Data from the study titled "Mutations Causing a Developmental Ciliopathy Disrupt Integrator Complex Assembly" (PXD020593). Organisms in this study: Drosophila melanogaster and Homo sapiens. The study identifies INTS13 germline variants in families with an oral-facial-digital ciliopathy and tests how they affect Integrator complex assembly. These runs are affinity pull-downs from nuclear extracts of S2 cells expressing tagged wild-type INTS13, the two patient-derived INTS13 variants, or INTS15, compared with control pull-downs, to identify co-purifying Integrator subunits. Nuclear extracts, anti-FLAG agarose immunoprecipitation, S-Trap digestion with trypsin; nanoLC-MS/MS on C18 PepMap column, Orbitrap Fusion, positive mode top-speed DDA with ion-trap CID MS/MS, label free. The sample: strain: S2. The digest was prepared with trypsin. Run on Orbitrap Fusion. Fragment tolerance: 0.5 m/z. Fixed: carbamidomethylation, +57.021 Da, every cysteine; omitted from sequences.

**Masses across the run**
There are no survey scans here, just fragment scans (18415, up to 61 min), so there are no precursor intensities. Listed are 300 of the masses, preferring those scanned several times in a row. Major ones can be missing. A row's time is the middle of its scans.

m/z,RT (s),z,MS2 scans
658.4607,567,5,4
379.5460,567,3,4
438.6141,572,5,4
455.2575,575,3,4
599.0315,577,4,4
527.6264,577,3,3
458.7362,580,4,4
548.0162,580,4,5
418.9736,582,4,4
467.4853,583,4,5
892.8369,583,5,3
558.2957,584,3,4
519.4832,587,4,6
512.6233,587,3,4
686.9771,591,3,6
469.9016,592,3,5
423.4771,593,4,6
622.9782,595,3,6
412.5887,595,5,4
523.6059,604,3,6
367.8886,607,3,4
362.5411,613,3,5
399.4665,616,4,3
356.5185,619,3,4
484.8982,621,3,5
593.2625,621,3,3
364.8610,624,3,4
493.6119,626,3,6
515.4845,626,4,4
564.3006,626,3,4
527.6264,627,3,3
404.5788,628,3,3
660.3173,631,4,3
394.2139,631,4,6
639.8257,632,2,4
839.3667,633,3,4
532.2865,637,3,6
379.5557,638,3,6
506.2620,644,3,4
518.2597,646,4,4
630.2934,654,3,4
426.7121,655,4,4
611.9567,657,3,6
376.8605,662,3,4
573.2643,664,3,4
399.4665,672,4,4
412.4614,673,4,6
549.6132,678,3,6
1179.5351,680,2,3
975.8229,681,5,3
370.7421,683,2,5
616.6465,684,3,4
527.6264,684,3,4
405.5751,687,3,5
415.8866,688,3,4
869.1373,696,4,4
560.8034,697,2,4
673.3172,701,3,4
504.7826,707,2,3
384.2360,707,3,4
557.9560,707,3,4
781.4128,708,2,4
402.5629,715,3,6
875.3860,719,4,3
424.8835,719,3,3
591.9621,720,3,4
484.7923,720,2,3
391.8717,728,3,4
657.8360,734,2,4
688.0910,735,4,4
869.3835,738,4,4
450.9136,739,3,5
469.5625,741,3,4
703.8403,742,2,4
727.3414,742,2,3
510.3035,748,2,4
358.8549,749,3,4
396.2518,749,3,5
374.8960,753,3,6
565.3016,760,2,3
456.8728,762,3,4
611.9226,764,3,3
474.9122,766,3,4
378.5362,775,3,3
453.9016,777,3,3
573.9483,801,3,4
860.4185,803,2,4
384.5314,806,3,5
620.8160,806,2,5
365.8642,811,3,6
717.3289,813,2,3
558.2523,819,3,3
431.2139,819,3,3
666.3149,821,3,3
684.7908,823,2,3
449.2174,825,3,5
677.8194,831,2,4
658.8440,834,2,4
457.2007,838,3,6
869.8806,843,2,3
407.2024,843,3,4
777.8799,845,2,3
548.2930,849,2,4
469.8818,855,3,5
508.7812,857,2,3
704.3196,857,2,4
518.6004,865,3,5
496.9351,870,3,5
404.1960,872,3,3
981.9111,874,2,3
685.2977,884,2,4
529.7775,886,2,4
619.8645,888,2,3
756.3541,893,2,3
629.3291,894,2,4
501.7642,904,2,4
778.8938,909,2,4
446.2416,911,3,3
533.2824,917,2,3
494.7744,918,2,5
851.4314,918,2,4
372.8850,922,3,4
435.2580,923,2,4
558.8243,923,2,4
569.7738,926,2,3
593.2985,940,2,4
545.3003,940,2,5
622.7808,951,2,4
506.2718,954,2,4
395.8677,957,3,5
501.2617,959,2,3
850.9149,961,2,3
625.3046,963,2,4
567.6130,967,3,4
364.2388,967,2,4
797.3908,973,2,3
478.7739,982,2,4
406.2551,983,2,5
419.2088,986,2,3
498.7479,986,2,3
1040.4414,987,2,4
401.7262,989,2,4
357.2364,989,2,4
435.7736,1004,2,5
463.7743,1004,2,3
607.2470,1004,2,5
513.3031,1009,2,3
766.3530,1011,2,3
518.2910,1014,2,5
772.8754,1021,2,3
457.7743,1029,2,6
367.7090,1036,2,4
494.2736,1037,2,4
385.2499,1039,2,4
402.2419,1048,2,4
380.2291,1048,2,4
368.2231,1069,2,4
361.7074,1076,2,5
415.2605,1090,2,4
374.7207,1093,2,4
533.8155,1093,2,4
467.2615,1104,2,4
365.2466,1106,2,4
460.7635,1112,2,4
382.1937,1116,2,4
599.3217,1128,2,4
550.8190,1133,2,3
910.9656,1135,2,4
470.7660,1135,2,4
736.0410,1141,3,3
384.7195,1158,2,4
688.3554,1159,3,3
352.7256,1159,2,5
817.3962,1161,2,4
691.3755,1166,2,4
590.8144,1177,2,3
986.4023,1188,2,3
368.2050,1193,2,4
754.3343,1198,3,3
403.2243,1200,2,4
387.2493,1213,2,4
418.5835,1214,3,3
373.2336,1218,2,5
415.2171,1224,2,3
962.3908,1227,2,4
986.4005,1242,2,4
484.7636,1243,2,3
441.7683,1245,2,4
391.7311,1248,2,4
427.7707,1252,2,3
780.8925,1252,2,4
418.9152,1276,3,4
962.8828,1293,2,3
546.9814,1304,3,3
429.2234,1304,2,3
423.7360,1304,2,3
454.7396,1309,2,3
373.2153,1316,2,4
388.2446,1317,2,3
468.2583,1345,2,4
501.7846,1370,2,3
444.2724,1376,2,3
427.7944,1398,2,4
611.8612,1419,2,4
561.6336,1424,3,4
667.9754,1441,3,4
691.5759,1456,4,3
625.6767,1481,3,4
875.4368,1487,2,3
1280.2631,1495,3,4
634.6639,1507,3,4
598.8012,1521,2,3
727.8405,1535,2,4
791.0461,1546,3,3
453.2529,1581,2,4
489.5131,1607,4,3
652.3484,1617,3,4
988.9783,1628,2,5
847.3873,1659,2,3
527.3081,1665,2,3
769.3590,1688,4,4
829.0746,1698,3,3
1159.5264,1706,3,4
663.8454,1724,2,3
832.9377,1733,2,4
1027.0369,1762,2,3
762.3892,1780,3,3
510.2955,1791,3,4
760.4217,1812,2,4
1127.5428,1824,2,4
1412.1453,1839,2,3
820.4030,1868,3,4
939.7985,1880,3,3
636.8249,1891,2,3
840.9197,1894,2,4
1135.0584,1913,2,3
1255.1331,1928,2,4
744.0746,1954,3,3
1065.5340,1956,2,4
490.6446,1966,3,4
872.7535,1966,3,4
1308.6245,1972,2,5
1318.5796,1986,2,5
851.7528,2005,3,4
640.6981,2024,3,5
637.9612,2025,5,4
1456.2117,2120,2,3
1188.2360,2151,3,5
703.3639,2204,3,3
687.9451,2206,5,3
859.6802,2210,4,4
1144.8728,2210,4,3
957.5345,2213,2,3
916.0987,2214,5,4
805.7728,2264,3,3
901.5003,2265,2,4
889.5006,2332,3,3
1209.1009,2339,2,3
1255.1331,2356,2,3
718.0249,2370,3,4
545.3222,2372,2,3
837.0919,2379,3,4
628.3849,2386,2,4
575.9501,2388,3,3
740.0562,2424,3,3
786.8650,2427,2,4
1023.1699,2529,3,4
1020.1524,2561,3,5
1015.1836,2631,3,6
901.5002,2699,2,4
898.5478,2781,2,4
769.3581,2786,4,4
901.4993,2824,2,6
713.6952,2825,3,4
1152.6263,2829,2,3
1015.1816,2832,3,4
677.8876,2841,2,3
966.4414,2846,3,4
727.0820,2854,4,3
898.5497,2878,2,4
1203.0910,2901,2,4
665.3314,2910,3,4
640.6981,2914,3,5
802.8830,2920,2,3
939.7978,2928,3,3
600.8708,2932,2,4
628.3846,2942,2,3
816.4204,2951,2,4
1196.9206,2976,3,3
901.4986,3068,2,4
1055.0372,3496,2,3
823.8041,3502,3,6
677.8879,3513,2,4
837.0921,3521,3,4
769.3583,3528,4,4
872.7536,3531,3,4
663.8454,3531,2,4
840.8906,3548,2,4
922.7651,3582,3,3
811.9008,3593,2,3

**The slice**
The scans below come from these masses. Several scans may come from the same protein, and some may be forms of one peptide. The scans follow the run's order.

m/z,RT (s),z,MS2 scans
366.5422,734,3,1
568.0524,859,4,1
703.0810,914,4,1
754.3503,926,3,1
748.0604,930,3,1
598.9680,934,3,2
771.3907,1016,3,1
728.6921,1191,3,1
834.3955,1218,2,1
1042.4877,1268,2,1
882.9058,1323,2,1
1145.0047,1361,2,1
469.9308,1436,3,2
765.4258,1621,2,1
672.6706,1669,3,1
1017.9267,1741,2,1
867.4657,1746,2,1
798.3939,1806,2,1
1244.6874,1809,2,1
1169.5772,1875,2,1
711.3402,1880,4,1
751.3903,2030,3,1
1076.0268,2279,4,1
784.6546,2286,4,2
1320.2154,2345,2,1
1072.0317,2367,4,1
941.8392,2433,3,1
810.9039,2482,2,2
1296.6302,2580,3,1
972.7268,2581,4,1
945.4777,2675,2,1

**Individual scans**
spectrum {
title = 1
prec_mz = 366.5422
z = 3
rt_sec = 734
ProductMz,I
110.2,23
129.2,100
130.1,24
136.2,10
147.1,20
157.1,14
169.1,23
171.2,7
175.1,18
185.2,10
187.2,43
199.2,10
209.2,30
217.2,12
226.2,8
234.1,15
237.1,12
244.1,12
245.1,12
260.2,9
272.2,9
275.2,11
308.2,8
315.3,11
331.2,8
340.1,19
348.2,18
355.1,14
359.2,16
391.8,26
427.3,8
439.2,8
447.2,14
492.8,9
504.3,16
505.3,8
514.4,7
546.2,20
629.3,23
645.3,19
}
Rank 1: IMAHVVVNSK (0.99)
From: SD13619p (blanks, Q8MRY4)
Peak labels: y1-H2O (129.2), y7 2+ (391.8), y1 (147.1), y5 (546.2), y3 (348.2), y2 (234.1), y4 (447.2), a2 or y2-NH3 (217.2), y9 2+ (492.8), y8 2+ (427.3), y3-NH3 (331.2)

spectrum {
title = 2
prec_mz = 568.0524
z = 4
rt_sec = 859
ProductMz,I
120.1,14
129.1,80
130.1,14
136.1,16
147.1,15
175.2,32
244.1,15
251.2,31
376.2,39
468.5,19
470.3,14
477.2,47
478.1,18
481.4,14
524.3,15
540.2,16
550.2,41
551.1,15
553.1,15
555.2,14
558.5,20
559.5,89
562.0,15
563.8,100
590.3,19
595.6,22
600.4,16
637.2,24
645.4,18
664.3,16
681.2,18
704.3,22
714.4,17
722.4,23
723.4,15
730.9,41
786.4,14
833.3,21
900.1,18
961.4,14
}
Rank 1: QTLKPLQGNVNDKENLTGSGR (0.99)
From: Geminin (geminin, Q7JX41)
Peak labels: prec-H2O 4+ (563.8), y5 (477.2), b5-H2O (550.2), y14 2+ (730.9), y4 (376.2), y1 (175.2), y7 (704.3), y11 2+ (595.6), y8 (833.3), y6 (590.3), b6 (681.2), y12 2+ (645.4), y17 2+ (900.1), y5 iso1 (478.1), y20 3+ (714.4), b10 2+ or a5 (540.2), y17 3+ (600.4), b6-NH3 (664.3), b5-H2O iso1 (551.1), y9 (961.4), y9 2+ (481.4)

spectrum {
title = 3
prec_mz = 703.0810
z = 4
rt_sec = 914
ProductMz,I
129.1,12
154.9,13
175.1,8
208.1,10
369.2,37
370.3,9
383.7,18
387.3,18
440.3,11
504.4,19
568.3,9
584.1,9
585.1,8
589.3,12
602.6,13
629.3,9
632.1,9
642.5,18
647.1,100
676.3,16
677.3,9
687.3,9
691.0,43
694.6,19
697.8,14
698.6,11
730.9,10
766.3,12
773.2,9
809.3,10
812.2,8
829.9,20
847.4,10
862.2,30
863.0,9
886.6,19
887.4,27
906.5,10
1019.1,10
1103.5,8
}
Rank 1: GPAPPSMGGGPMPTGHPGGPQGGGPP(+15.99)GHPPR (0.30); or GPAPPSMGGGPMPTGHPGGPQGGGPPGH(+15.99)PPR (0.05)
From: Cleavage and polyadenylation specificity factor subunit 6 (Cpsf6, Q9VSH4), if the peptide is right
Peak labels (best match): b15 2+ (647.1), y15 2+ (691.0), y3 (369.2), y28 3+ (862.2), y9 (887.4), y7 2+ (387.3), y14 2+ (642.5), y6 (676.3), b2 (154.9), b10 (809.3), b11 (906.5), b3-H2O (208.1), b24 2+ (1019.1), y3 iso1 (370.3), y1 (175.1)

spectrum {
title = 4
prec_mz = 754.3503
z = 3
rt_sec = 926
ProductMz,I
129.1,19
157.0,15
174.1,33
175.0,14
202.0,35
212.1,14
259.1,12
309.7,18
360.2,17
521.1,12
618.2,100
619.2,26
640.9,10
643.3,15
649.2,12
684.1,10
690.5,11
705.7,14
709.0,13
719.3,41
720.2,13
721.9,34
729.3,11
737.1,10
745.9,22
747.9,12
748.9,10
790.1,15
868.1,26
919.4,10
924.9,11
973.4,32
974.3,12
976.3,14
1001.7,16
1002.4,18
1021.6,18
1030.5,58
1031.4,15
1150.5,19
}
Rank 1: NSGGPNGVYHQSSGSLTPTMNR (0.99)
From: Cleavage and polyadenylation specificity factor subunit 6 (Cpsf6, Q9VSH4)
Peak labels: y5 (618.2), y20 2+ (1030.5), y6 (719.3), b2 (202.0), a2 (174.1), y18 2+ (973.4), y5 iso1 (619.2), y16 2+ (868.1), y11 (1150.5), y19 2+ (1002.4), y20-H2O 2+ (1021.6), y5 2+ (309.7), y6 2+ (360.2), y1-H2O (157.0), b13 2+ (643.3), y14 2+ (790.1), y1 (175.0), y9 (976.3), y6 iso1 (720.2), y18 3+ (649.2), y4 (521.1), b3 (259.1), y17 2+ (924.9), y8 (919.4)

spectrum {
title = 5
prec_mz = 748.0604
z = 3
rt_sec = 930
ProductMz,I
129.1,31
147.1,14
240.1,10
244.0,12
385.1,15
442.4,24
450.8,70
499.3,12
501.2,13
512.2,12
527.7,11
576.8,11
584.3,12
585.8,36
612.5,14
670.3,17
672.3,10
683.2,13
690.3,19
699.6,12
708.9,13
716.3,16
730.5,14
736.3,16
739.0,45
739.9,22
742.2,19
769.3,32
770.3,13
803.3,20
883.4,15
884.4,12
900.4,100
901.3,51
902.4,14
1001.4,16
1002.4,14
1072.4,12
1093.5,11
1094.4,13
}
Rank 1: KQQLTAVGTNEATPSAEQAVAK (0.99)
From: Integrator complex subunit 6 (IntS6, Q9W485)
Peak labels: y9 (900.4), y9 2+ (450.8), y9 iso1 (901.3), b11 2+ (585.8), b7 (769.3), b2 2+ or y1-H2O (129.1), y8 (803.3), prec-H2O 3+ (742.2), b6 (670.3), y7 (716.3), y10 (1001.4), y9-NH3 (883.4), b3 (385.1), y1 (147.1), b7 iso1 (770.3), y14 2+ (708.9), y10 2+ (501.2), y5-NH3 (499.3), y11 (1072.4), b11-H2O 2+ (576.8), y11-H2O 2+ (527.7), b13 2+ (672.3), b2-NH3 (240.1)

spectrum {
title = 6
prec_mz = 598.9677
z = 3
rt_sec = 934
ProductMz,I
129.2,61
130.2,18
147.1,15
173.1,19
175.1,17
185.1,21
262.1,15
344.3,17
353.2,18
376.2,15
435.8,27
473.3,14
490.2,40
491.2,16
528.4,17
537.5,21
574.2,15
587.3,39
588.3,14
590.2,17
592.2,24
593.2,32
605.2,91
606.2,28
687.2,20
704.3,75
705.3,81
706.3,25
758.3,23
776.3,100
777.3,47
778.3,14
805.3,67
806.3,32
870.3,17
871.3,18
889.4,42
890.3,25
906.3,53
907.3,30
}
Rank 1: KTCTTLALTTVDNNDK (0.99)
From: Large ribosomal subunit protein eL8 (RpL7A, P46223)
Peak labels: b7 (776.3), y5 (605.2), b6 (705.3), y6 (704.3), y7 (805.3), y8 (906.3), b7 iso1 (777.3), b8 (889.4), y4 (490.2), prec-H2O 3+ (593.2), y7 iso1 (806.3), y8 iso1 (907.3), y5 iso1 (606.2), b6 iso1 (706.3), b8 iso1 (890.3), b5 (592.2), b7-H2O or b14-H2O 2+ (758.3), b10-H2O 2+ or y10-NH3 2+ (537.5), b6-H2O or y6-NH3 (687.2), b6 2+ (353.2), y2 (262.1), b5-H2O (574.2), y1 (147.1), y3 (376.2)

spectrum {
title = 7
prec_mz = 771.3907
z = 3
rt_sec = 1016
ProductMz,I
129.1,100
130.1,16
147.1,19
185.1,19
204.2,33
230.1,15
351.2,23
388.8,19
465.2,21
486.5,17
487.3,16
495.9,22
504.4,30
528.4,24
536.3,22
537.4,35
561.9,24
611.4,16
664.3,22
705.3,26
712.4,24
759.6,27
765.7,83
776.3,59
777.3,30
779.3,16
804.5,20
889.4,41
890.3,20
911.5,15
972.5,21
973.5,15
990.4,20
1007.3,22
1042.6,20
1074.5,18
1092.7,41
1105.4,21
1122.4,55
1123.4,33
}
Compared with scan 6, the neutral mass is about 517.27 Da heavier. Shared peaks include that scan's b6, b7, b8 and y1. Moved by the same mass: that scan's y2 to 779.3 (y7 here), y4 to 1007.3 (y9 here), y5 to 1122.4 (y10 here).
Rank 1: KTCTTLALTTVDNNDKANFGK (0.99)
From: Large ribosomal subunit protein eL8 (RpL7A, P46223)
Peak labels: y1-H2O (129.1), b7 (776.3), y10 (1122.4), b8 (889.4), y20 2+ (1092.7), b10-H2O 2+ (537.4), y10 iso1 (1123.4), y2 (204.2), b7 iso1 (777.3), y9 2+ (504.4), b6 (705.3), y10 2+ (561.9), y13 2+ (712.4), y3 (351.2), b9 2+ (495.9), y5 (536.3), y6 (664.3), y9 (1007.3), b9-H2O or b18-H2O 2+ (972.5), y4 (465.2), b9 or y9-NH3 (990.4), b8 iso1 (890.3), y15 2+ (804.5), b7 2+ (388.8), y1 (147.1), b20-H2O 2+ or b10-NH3 (1074.5), y11 2+ (611.4), y7 (779.3), b2 (230.1), y17 2+ (911.5)

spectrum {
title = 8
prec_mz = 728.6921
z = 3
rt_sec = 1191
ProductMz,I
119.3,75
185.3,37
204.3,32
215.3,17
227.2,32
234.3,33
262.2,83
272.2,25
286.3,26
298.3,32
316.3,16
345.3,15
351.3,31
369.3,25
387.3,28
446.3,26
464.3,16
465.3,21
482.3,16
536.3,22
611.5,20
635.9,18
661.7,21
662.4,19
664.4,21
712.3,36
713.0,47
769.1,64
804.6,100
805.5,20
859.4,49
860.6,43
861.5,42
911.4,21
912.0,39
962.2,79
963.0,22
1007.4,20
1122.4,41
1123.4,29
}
Compared with scan 7, this peptide measures about 128.10 Da lighter. The peaks in common include that scan's y5, y6, y9, y10, y11 2+, y13 2+, y15 2+ and y17 2+.
Rank 1: TCTTLALTTVDNNDKANFGK (0.99)
From: Large ribosomal subunit protein eL8 (RpL7A, P46223)
Peak labels: y15 2+ (804.6), b2 (262.2), y18 2+ (962.2), y14 2+ (769.1), y10 (1122.4), y13 2+ (712.3), a2 (234.3), y2 (204.3), y3 (351.3), y10 iso1 (1123.4), b4-H2O (446.3), y5 (536.3), y4 (465.3), y12 2+ (661.7), y17 2+ (911.4), y6 (664.4), y11 2+ (611.5), y9 (1007.4), b9 2+ (482.3), b4 (464.3), b3-H2O (345.3)

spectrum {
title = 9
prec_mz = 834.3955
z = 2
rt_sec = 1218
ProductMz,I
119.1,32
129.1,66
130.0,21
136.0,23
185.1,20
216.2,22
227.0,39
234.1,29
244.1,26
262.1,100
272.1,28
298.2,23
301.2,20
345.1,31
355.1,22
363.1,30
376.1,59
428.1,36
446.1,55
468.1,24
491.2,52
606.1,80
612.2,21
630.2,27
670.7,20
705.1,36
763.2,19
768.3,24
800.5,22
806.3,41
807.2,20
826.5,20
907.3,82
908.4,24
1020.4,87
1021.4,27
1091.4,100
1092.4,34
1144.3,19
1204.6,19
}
Rank 1: TCTTLALTTVDN(+0.98)NDK (0.60); or TCTTLALTTVDNN(+0.98)DK (0.35)
From: Large ribosomal subunit protein eL8 (RpL7A, P46223)
Peak labels (best match): y10 (1091.4), y2 or b2 (262.1), y9 (1020.4), y8 (907.3), y5 (606.1), y1-H2O (129.1), y3 (376.1), b4-H2O (446.1), y4 (491.2), y7 (806.3), y6 (705.1), y10 iso1 (1092.4), b3-H2O (345.1), b3 (363.1), a2 (234.1), y9 iso1 (1021.4), b6-H2O (630.2), y2-H2O or b2-H2O (244.1), y8 iso1 (908.4), y7 iso1 (807.2), y11 (1204.6)

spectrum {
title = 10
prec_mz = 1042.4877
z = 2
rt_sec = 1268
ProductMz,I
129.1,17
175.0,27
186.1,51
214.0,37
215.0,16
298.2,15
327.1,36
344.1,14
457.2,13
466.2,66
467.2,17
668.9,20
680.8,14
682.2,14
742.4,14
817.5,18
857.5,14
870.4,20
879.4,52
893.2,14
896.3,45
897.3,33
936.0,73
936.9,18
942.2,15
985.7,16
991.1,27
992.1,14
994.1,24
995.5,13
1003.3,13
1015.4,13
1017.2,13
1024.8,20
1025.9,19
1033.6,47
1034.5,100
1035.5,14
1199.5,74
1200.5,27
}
Rank 1: NVLCNFHGMDLTTDKYR (0.99)
From: Small ribosomal subunit protein eS1 (RpS3A, P55830)
Peak labels: y10 (1199.5), y15 2+ (936.0), y3 (466.2), y14 2+ (879.4), a2 (186.1), prec-H2O 2+ (1033.6), y7 (896.3), b2 (214.0), b3 (327.1), y7 iso1 (897.3), y10 iso1 (1200.5), y1 (175.0), y11 2+ (668.9), y14-H2O 2+ (870.4), y3 iso1 (467.2), y16 2+ (985.7), y5 (682.2), y12 2+ (742.4)

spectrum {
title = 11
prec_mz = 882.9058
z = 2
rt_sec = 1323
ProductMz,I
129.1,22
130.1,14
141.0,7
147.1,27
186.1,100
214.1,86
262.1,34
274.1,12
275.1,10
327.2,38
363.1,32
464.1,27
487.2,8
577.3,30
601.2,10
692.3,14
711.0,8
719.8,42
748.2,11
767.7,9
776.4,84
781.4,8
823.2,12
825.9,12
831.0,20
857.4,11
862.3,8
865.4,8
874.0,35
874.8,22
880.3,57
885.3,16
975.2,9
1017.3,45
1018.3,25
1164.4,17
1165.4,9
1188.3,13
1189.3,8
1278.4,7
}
Relative to scan 10, the neutral mass is about 319.16 Da lighter. Shared peaks include that scan's b2 and b3. Moved by the same mass, divided by the ion's charge: scan 10's y3 to 147.1 (y1 here), y5 to 363.1 (y3 here), y7 to 577.3 (y5 here), y10 to 880.3 (y8 here), y14 2+ to 719.8 (y12 2+ here).
Rank 1: NVLCNFHGMDLTTDK (0.99)
From: Small ribosomal subunit protein eS1 (RpS3A, P55830)
Peak labels: a2 (186.1), b2 (214.1), y13 2+ (776.4), y8 (880.3), y9 (1017.3), y12 2+ (719.8), b3 (327.2), prec-H2O 2+ (874.0), y2 (262.1), y3 (363.1), y5 (577.3), y1 (147.1), y4 (464.1), y9 iso1 (1018.3), y1-H2O (129.1), y10 (1164.4), b7 (885.3), y6 (692.3), b10 (1188.3), y7 (823.2), y14 2+ (825.9), a7 (857.4), b6 (748.2), b5 (601.2), y10 iso1 (1165.4), y8-H2O (862.3), b10 iso1 (1189.3), b4 (487.2), y11 (1278.4)

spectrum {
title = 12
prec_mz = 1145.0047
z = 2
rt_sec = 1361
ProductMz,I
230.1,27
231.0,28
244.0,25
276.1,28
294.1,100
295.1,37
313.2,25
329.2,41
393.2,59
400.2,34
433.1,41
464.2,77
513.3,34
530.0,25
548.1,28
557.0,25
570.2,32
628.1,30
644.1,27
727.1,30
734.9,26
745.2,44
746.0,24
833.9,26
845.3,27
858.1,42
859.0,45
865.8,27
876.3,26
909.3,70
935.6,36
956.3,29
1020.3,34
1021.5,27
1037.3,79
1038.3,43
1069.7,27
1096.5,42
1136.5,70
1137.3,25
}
Rank 1: TEDSDNTINYVQCDGLAVM(+15.99)K (0.99)
From: Eukaryotic translation initiation factor 3 subunit H (eIF3h, Q9U9Q4)
Peak labels: y2 (294.1), y9 (1037.3), y4 (464.2), y8 (909.3), y10 (1136.5), y3 (393.2), b7-H2O (745.2), y9 iso1 (1038.3), b4 (433.1), b5 (548.1), y2-H2O (276.1), b2 (231.0), b6-H2O (644.1), b8 (876.3), b5-H2O (530.0)

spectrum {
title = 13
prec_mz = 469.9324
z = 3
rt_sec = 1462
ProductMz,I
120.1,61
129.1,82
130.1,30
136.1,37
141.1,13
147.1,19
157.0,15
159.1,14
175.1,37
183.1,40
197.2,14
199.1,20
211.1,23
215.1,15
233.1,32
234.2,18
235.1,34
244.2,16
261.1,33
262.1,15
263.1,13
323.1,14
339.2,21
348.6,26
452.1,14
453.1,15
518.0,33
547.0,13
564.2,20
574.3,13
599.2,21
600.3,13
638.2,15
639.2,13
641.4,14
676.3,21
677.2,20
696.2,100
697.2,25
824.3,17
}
Rank 1: MELPLKPPVMPR (0.99)
From: Leucine-rich repeat, isoform F (LRR, A0A0B4KEE7)
Peak labels: y6 (696.2), y1 (175.1), b2 (261.1), y9 2+ (518.0), a2 (233.1), y6 2+ (348.6), y6 iso1 (697.2), y5 (599.2), y7 (824.3), y1-H2O (157.0), b4-H2O (453.1), y10 2+ (574.3)

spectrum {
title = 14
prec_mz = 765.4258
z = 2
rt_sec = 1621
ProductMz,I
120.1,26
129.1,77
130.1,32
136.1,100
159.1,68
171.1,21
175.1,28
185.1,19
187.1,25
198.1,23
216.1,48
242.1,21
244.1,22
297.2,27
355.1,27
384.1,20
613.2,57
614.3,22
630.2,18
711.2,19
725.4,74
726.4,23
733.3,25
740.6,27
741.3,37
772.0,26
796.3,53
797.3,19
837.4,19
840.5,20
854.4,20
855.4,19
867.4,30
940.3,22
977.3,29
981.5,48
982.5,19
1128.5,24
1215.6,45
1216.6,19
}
Rank 1: NTVSFNAAPIVGLAR (0.99)
From: LD47540p (l(2)k09848, Q7K4B2)
Peak labels: y7 (725.4), y8 (796.3), b2 (216.1), y10 (981.5), y12 (1215.6), y9 (867.4), y1 (175.1), b3-H2O (297.2), immonium F (120.1), y11 (1128.5), b2-H2O (198.1), y7 iso1 (726.4), b4-H2O (384.1), y12 iso1 (1216.6), y10 iso1 (982.5), y8 iso1 (797.3)

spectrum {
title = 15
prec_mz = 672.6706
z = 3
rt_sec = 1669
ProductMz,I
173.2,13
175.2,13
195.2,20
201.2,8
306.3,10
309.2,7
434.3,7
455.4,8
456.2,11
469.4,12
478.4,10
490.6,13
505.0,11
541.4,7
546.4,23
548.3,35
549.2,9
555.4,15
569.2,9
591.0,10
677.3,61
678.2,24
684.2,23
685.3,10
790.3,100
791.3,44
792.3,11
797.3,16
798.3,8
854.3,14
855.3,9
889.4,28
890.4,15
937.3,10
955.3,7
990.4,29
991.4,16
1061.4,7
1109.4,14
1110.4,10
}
Rank 1: GHNFLDLGTATVLENQMR (0.99)
From: Eukaryotic translation initiation factor 3 subunit H (eIF3h, Q9U9Q4)
Peak labels: y6 (790.3), y5 (677.3), y6 iso1 (791.3), y4 (548.3), y8 (990.4), y7 (889.4), y5 iso1 (678.2), b6 (684.2), b2 (195.2), b7 (797.3), y8 iso1 (991.4), b11-H2O 2+ (555.4), y7 iso1 (890.4), b8 or y15 2+ (854.3), y1 (175.2), b9-H2O 2+ (469.4), b4 (456.2), b9 2+ (478.4), b6 iso1 (685.3), y4 iso1 (549.2), b5 (569.2), b7 iso1 (798.3), b9 (955.3), b3 (309.2), y3 (434.3), y9 (1061.4)

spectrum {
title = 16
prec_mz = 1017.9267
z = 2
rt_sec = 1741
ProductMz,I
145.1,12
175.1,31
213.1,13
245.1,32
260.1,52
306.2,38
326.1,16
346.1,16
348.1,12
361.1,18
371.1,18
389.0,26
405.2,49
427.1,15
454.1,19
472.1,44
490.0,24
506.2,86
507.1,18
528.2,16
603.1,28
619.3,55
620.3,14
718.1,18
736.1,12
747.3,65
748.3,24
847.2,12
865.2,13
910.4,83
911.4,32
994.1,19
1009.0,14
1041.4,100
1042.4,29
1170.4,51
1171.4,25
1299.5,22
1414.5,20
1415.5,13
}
Rank 1: SGDETMDEEMYQLTVMR (0.99)
From: Eukaryotic translation initiation factor 3 subunit H (eIF3h, Q9U9Q4)
Peak labels: y8 (1041.4), y4 (506.2), y7 (910.4), y6 (747.3), y5 (619.3), b3 (260.1), y9 (1170.4), y3 (405.2), b5-H2O (472.1), y2 (306.2), y7 iso1 (911.4), y1 (175.1), y8 iso1 (1042.4), b6-H2O (603.1), b4 (389.0), y9 iso1 (1171.4), y6 iso1 (748.3), b5 (490.0), y10 (1299.5), y11 (1414.5), b9 (994.1), y4 iso1 (507.1), b4-H2O (371.1), a4 (361.1), b7-H2O (718.1), y5 iso1 (620.3), prec-H2O 2+ (1009.0), y11 iso1 (1415.5), b8 (865.2), b7 (736.1), b2 (145.1), b8-H2O (847.2)

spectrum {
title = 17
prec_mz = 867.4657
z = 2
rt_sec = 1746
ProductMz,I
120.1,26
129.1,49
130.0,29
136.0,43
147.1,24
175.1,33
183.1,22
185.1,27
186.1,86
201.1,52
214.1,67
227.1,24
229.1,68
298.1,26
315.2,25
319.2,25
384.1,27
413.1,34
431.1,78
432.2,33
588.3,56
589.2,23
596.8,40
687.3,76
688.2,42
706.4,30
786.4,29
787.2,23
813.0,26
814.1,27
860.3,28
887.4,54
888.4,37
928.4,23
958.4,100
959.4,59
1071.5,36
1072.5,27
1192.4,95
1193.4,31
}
Rank 1: NVTSTCIATVVGVLGSR (0.99)
From: Polycomb protein Scm (Scm, Q9VHA0)
Peak labels: y10 (958.4), a2 (186.1), y7 (687.3), b2 (214.1), y10 iso1 (959.4), y6 (588.3), y9 (887.4), y7 iso1 (688.2), y9 iso1 (888.4), y11 (1071.5), y1 (175.1), y8 (786.4), b4-H2O (384.1), y11 iso1 (1072.5), b3-NH3 (298.1), y3 (319.2), b3 (315.2), y6 iso1 (589.2)

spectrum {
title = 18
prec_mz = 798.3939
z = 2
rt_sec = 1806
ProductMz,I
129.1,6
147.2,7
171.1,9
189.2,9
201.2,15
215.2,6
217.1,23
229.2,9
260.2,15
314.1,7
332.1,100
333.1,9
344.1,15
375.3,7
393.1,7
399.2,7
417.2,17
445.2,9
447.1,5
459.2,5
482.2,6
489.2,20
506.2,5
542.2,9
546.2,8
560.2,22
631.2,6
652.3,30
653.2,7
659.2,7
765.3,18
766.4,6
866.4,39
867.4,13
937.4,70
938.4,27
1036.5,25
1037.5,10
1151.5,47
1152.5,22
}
Rank 1: TDDIDVATLYNDLK (0.99)
From: SD13619p (blanks, Q8MRY4)
Peak labels: b3 (332.1), y8 (937.4), y10 (1151.5), y7 (866.4), y5 (652.3), y8 iso1 (938.4), y9 (1036.5), b2 (217.1), y10 iso1 (1152.5), b5 (560.2), y4 (489.2), y6 (765.3), a4 (417.2), y2 (260.2), y7 iso1 (867.4), y9 iso1 (1037.5), b5-H2O (542.2), b4 (445.2), a2 (189.2), b3-H2O (314.1), b6 (659.2), y5 iso1 (653.2), y1 (147.2), y3 (375.3), a6 (631.2), y1-H2O (129.1), y6 iso1 (766.4)

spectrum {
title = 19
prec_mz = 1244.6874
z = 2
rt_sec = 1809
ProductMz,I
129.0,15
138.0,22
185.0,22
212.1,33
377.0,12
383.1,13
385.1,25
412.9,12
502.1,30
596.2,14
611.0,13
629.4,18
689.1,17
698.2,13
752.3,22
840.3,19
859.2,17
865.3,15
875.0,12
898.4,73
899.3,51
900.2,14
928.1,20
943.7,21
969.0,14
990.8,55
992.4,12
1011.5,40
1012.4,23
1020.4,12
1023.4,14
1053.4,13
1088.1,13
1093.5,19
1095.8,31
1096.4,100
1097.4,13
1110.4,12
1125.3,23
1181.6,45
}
Rank 1: ALIPNPSAEEDAVAVIPLADNLKK (0.90)
From: SD13619p (blanks, Q8MRY4)
Peak labels: y21 2+ (1096.4), y8 (898.4), y19 2+ (990.8), y8 iso1 (899.3), y11 (1181.6), y9 (1011.5), y4 (502.1), y9 iso1 (1012.4), b2 (185.0), y10-NH3 (1093.5), a9 (865.3), y1-H2O (129.0), b4-H2O (377.0)

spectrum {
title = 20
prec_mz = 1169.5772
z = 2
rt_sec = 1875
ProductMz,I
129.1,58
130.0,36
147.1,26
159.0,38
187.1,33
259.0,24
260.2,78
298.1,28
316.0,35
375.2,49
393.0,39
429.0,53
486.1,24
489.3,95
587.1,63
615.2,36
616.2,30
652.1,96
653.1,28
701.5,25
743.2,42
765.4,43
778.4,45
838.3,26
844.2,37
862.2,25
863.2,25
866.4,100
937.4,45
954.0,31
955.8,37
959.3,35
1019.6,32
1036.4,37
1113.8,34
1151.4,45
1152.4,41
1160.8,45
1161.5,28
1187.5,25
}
Relative to scan 18, this peptide measures about 742.37 Da heavier. Recurring here: scan 18's y3, y4, y5, y6, y7, y8, y9 and y10. Shifted by that mass: that scan's b2 to 959.3 (b8 here), b4 to 1187.5 (b10 here).
Rank 1: LGEEWKTDDIDVATLYNDLK (0.99)
From: SD13619p (blanks, Q8MRY4)
Peak labels: y7 (866.4), y5 (652.1), y4 (489.3), y2 (260.2), y1-H2O (129.1), b4 (429.0), y3 (375.2), y8 (937.4), y10 (1151.4), prec-H2O 2+ (1160.8), y6 (765.4), b6 (743.2), y10 iso1 (1152.4), immonium W (159.0), y9 (1036.4), b7 (844.2), y16 2+ (955.8), b5 (615.2), b8 (959.3), y5 iso1 (653.1), y1 (147.1), b12 2+ (701.5), y15 2+ (862.2), b10 (1187.5)

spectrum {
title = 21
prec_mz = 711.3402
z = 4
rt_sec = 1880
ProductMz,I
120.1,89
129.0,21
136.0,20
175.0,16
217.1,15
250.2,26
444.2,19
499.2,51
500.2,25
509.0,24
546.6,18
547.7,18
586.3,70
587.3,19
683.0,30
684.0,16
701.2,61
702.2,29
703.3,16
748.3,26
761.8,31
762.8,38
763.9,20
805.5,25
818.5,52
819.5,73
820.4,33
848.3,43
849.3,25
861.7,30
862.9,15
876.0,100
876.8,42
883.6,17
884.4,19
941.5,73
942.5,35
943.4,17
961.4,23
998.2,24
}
Rank 1: DPGSCRPDITHQCLLMLFDSPLNR (0.90)
From: Ribosomal RNA small subunit methyltransferase NEP1 (CG3527, Q9W4J5)
Peak labels: b15 2+ (876.0), immonium F (120.1), b16 2+ (941.5), b14 2+ (819.5), y5 (586.3), y6 (701.2), y4 (499.2), y7 (848.3), b13 2+ (762.8), b12 2+ (683.0), y6 iso1 (702.2), y4 2+ (250.2), y7 iso1 (849.3), b13 3+ (509.0), y8 (961.4), y5 iso1 (587.3), y9 2+ or b14 3+ (546.6), y1 (175.0)

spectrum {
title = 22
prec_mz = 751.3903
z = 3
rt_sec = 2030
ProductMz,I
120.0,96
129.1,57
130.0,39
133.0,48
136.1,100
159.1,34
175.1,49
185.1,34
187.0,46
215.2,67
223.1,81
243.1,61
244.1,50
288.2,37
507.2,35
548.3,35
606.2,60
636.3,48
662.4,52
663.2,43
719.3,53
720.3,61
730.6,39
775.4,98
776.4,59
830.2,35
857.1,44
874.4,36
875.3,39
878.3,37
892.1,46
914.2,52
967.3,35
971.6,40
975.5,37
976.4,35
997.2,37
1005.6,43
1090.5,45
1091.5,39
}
Rank 1: (-17.03)-QTLKPLQGNVNDKENLTGSGR (0.45); or SDFKKLSSTLPSSVCQQPSR (0.10)
From: Geminin (geminin, Q7JX41), if the peptide is right
Peak labels (best match): y1 (175.1), b18 2+ (967.3), a2 (185.1)

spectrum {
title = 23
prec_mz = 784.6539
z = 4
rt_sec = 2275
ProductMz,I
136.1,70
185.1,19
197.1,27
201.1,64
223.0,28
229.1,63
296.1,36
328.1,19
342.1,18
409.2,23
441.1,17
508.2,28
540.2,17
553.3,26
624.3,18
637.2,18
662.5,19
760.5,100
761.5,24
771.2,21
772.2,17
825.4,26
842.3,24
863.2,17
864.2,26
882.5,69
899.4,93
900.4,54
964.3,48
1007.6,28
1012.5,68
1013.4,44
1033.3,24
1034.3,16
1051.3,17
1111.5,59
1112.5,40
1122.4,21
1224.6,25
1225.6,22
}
Rank 1: DLVPHGDETSASYDEPVVIVIGAFAHGVLK (0.99)
From: Ribosomal RNA small subunit methyltransferase NEP1 (CG3527, Q9W4J5)
Peak labels: y15 2+ (760.5), y9 (899.4), immonium Y (136.1), y17 2+ (882.5), y10 (1012.5), a2 (201.1), b2 (229.1), y11 (1111.5), y9 iso1 (900.4), b9 or y18 2+ (964.3), y10 iso1 (1013.4), y11 iso1 (1112.5), y19 2+ (1007.6), y16 2+ or y8-NH3 (825.4), y5 (553.3), y12 (1224.6), b10-H2O (1033.3), y8 (842.3), y12 iso1 (1225.6), b11 (1122.4), y7 (771.2), y13 2+ (662.5), b3 (328.1), y6 (624.3), y3-NH3 (342.1), b8 (863.2), b10 (1051.3), b10-H2O iso1 (1034.3)

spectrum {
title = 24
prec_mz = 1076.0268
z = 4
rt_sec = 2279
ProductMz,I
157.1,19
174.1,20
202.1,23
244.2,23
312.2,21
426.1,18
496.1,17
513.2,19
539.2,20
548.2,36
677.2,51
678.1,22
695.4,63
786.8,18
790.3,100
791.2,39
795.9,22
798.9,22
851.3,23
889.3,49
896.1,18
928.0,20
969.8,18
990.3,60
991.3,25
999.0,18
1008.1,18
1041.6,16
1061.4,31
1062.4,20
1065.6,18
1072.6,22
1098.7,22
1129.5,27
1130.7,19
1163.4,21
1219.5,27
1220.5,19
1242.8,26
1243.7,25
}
Rank 1: NSPLTNIM(+15.99)MSELNELLPEDKGHNFLDLGTATVLENQMR (0.50); or NSPLTNIMM(+15.99)SELNELLPEDKGHNFLDLGTATVLENQMR (0.40)
From: Eukaryotic translation initiation factor 3 subunit H (eIF3h, Q9U9Q4)
Peak labels (best match): y6 (790.3), y8 (990.3), y5 (677.2), y7 (889.3), y6 iso1 (791.2), y4 (548.2), y9 (1061.4), y11 (1219.5), y22 2+ (1242.8), y8 iso1 (991.3), b2 (202.1), y19 2+ (1072.6), y5 iso1 (678.1), a2 (174.1), y9 iso1 (1062.4), y11 iso1 (1220.5), y1-H2O (157.1), b5 (513.2), b5-NH3 (496.1)

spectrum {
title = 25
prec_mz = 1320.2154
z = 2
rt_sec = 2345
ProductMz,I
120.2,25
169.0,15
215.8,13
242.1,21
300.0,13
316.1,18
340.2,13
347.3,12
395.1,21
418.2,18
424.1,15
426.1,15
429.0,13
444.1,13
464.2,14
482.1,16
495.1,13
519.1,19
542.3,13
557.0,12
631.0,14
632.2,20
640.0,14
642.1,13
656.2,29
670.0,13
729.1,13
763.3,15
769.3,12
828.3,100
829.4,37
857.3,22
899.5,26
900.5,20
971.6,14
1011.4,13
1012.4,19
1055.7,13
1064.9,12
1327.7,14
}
Rank 1: VLQSLDISDNNLDAELAPVLTAISK (0.90)
From: Leucine-rich repeat, isoform F (LRR, A0A0B4KEE7)
Peak labels: y8 (828.3), y8 iso1 (829.4), b6 (656.2), y9 (899.5), y6 (632.2), y5 (519.1), y10 (1012.4), y4 (418.2), y13 (1327.7), b9 (971.6), y3 (347.3), b7 (769.3)

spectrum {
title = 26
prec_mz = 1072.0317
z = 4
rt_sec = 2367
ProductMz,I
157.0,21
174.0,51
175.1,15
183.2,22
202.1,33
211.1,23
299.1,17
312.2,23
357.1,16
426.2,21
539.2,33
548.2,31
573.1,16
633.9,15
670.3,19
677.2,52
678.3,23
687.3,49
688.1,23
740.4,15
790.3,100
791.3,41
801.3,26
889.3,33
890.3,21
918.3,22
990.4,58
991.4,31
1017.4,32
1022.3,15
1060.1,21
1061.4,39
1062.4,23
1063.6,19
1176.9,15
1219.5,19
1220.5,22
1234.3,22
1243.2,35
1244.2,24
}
Against scan 15, this peptide measures about 2269.11 Da heavier. The peaks in common include that scan's y4, y5, y6, y7, y8 and y9.
Rank 1: NSPLTNIMMSELNELLPEDKGHNFLDLGTATVLENQMR (0.90)
From: Eukaryotic translation initiation factor 3 subunit H (eIF3h, Q9U9Q4)
Peak labels: y6 (790.3), y8 (990.4), y5 (677.2), a2 (174.0), y6 iso1 (791.3), y9 (1061.4), y22 2+ (1243.2), y7 (889.3), b2 (202.1), y4 (548.2), y8 iso1 (991.4), y5 iso1 (678.3), y9 iso1 (1062.4), y32 3+ (1220.5), y1-H2O (157.0), y7 iso1 (890.3), y11 (1219.5), b3 (299.1), b7 (740.4)

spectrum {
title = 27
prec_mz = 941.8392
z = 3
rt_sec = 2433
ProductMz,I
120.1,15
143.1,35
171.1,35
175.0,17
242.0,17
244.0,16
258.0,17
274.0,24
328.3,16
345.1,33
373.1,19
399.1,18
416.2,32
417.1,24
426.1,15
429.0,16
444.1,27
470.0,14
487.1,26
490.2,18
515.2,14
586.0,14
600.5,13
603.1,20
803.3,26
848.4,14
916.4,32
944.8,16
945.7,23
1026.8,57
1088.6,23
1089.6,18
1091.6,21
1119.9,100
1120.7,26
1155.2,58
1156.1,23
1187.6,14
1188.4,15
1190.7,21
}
Rank 1: AVSDAAAGEYSSAIETLVTAISLIKQSK (0.99)
From: Cleavage and polyadenylation specificity factor subunit 6 (Cpsf6, Q9VSH4)
Peak labels: y21 2+ (1119.9), y22 2+ (1155.2), y19 2+ (1026.8), a2 (143.1), b2 (171.1), y3-NH3 or a4 (345.1), y8 (916.4), b5 (444.1), a6 (487.1), y7 (803.3), y10 (1088.6), y20 2+ (1091.6), y23 2+ (1190.7), b4 (373.1), y4 (490.2), y10 iso1 (1089.6), b3 (258.0), b5-H2O (426.1), y11 (1187.6), b7 (586.0), b6 (515.2)

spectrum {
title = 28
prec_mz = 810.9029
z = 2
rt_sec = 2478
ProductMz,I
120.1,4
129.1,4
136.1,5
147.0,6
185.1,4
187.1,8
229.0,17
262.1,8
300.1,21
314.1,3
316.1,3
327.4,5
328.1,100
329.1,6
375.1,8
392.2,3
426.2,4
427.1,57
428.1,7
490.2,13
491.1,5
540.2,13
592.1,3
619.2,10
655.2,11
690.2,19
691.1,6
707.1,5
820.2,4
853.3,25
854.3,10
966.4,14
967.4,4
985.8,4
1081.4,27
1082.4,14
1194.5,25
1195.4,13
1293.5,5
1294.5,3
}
Rank 1: (+42.01)-ADVVLDLYAEDLDK (0.99)
From: Cleavage and polyadenylation specificity factor subunit 6 (Cpsf6, Q9VSH4)
Peak labels: b3 (328.1), b4 (427.1), y9 (1081.4), y7 (853.3), y10 (1194.5), a3 (300.1), y6 (690.2), b2 (229.0), y8 (966.4), y9 iso1 (1082.4), y10 iso1 (1195.4), b5 (540.2), y4 (490.2), b6 (655.2), y5 (619.2), y7 iso1 (854.3), y2 (262.1), y3 (375.1), b4 iso1 (428.1), y6 iso1 (691.1), y1 (147.0), y11 (1293.5), immonium Y (136.1), y4 iso1 (491.1), y8 iso1 (967.4), y1-H2O (129.1), y11 iso1 (1294.5)

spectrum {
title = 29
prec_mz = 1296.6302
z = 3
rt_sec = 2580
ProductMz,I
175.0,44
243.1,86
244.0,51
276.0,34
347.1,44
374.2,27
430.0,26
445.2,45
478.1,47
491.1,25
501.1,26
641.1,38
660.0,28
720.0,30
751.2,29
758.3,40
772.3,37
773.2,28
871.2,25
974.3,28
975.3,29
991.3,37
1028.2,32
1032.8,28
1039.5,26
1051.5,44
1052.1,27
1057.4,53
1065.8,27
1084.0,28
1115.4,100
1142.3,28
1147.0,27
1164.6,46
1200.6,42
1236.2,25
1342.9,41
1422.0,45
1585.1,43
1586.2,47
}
Rank 1: IEMACDPTQSADVAAVVMQEGLAHVCLITASMTLVR (0.90)
From: Protein pelota (pelo, P48612)
Peak labels: y20 2+ or b10-H2O (1115.4), b2 (243.1), y21 2+ (1164.6), b4 (445.2), y27 2+ (1422.0), y1 (175.0), y30 2+ (1585.1), y25 2+ (1342.9), b6 (720.0), y13 2+ (751.2), b3 (374.2), y19 2+ (1065.8)

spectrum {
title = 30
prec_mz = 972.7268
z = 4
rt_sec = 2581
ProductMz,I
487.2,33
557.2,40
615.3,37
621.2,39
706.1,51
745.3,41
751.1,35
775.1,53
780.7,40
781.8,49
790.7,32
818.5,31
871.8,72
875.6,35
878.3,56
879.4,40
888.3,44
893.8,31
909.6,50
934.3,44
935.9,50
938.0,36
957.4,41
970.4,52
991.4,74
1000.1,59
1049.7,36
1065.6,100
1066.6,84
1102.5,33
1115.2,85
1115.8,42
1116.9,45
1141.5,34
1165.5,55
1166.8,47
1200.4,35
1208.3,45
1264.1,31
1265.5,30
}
Rank 1: IEMACDPTQSADVAAVVMQEGLAHVCLITASMTLVR (0.90)
From: Protein pelota (pelo, P48612)
Peak labels: y19 2+ (1065.6), y20 2+ (1115.2), y9 (991.4), y18 2+ (1000.1), y8 (878.3), y6 (706.1), y8 iso1 (879.4), y22 2+ (1200.4), b21 2+ (1102.5)

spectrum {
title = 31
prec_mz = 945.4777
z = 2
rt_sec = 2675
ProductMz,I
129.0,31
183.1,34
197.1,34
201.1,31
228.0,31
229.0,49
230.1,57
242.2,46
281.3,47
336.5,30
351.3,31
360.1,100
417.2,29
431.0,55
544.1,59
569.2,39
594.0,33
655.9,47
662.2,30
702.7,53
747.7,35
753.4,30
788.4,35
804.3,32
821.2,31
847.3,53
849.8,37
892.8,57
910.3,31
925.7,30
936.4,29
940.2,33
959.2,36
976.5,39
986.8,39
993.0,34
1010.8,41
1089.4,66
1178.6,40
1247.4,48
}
Rank 1: DLMAIVSALEYNTFFR (0.99)
From: Leucine-rich repeat, isoform F (LRR, A0A0B4KEE7)
Peak labels: b3 (360.1), y8 (1089.4), b5 (544.1), b4 (431.0), y6 (847.3), b2 (229.0), y10 (1247.4), a2 (201.1), prec-H2O 2+ (936.4)

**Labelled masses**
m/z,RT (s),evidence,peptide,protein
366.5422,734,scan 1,IMAHVVVNSK,blanks
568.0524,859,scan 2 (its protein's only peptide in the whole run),QTLKPLQGNVNDKENLTGSGR,geminin (rests on one peptide)
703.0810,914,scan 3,GPAPPSMGGGPMPTGHPGGPQGGGPP(+15.99)GHPPR (only a guess),"Cpsf6, if the peptide is right"
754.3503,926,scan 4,NSGGPNGVYHQSSGSLTPTMNR,Cpsf6
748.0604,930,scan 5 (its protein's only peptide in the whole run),KQQLTAVGTNEATPSAEQAVAK,IntS6 (rests on one peptide)
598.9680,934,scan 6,KTCTTLALTTVDNNDK,RpL7A
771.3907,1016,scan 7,KTCTTLALTTVDNNDKANFGK,RpL7A
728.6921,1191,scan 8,TCTTLALTTVDNNDKANFGK,RpL7A
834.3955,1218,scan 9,TCTTLALTTVDN(+0.98)NDK (site uncertain),RpL7A
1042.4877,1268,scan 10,NVLCNFHGMDLTTDKYR,RpS3A
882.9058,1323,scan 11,NVLCNFHGMDLTTDK,RpS3A
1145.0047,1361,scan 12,TEDSDNTINYVQCDGLAVM(+15.99)K,eIF3h
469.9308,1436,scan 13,MELPLKPPVMPR,LRR
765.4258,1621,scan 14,NTVSFNAAPIVGLAR,LD47540p (Q7K4B2)
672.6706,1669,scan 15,GHNFLDLGTATVLENQMR,eIF3h
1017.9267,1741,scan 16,SGDETMDEEMYQLTVMR,eIF3h
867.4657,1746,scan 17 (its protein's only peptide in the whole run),NVTSTCIATVVGVLGSR,Scm (rests on one peptide)
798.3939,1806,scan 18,TDDIDVATLYNDLK,blanks
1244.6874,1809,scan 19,ALIPNPSAEEDAVAVIPLADNLKK,blanks
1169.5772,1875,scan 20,LGEEWKTDDIDVATLYNDLK,blanks
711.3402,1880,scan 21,DPGSCRPDITHQCLLMLFDSPLNR,CG3527
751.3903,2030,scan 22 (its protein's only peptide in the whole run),(-17.03)-QTLKPLQGNVNDKENLTGSGR (only a guess),"geminin, if the peptide is right (rests on one peptide)"
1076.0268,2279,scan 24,NSPLTNIM(+15.99)MSELNELLPEDKGHNFLDLGTATVLENQMR (site uncertain),eIF3h
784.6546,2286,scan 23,DLVPHGDETSASYDEPVVIVIGAFAHGVLK,CG3527
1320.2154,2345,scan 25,VLQSLDISDNNLDAELAPVLTAISK,LRR
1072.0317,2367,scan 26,NSPLTNIMMSELNELLPEDKGHNFLDLGTATVLENQMR,eIF3h
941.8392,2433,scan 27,AVSDAAAGEYSSAIETLVTAISLIKQSK,Cpsf6
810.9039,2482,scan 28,(+42.01)-ADVVLDLYAEDLDK,Cpsf6
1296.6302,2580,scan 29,IEMACDPTQSADVAAVVMQEGLAHVCLITASMTLVR,pelo
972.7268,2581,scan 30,IEMACDPTQSADVAAVVMQEGLAHVCLITASMTLVR,pelo
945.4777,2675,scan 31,DLMAIVSALEYNTFFR,LRR

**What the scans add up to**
- Scans 1, 18, 19 and 20: 4 peptides of SD13619p (blanks, Q8MRY4). These scans cover residues 22-45, 137-146 and 205-224 of its 314 residues.
- Scans 4, 27 and 28: 3 peptides of Cleavage and polyadenylation specificity factor subunit 6 (Cpsf6, Q9VSH4). These scans cover residues 2-15, 70-91 and 466-493 of its 652 residues. Scan 3 may belong here too.
- Scans 6, 7, 8 and 9: 4 peptides of Large ribosomal subunit protein eL8 (RpL7A, P46223). These scans cover residues 202-222 of its 271 residues.
- Scans 10 and 11: 2 peptides of Small ribosomal subunit protein eS1 (RpS3A, P55830). These scans cover residues 98-114 of its 268 residues.
- Scans 12, 15, 16, 24 and 26: 4 peptides of Eukaryotic translation initiation factor 3 subunit H (eIF3h, Q9U9Q4). These scans cover residues 12-31, 70-86 and 188-225 of its 338 residues.
- Scans 13, 25 and 31: 3 peptides of Leucine-rich repeat, isoform F (LRR, A0A0B4KEE7). These scans cover residues 217-232, 507-531 and 1320-1331 of its 1486 residues.
- Scans 21 and 23: 2 peptides of Ribosomal RNA small subunit methyltransferase NEP1 (CG3527, Q9W4J5). These scans cover residues 79-102 and 188-217 of its 252 residues.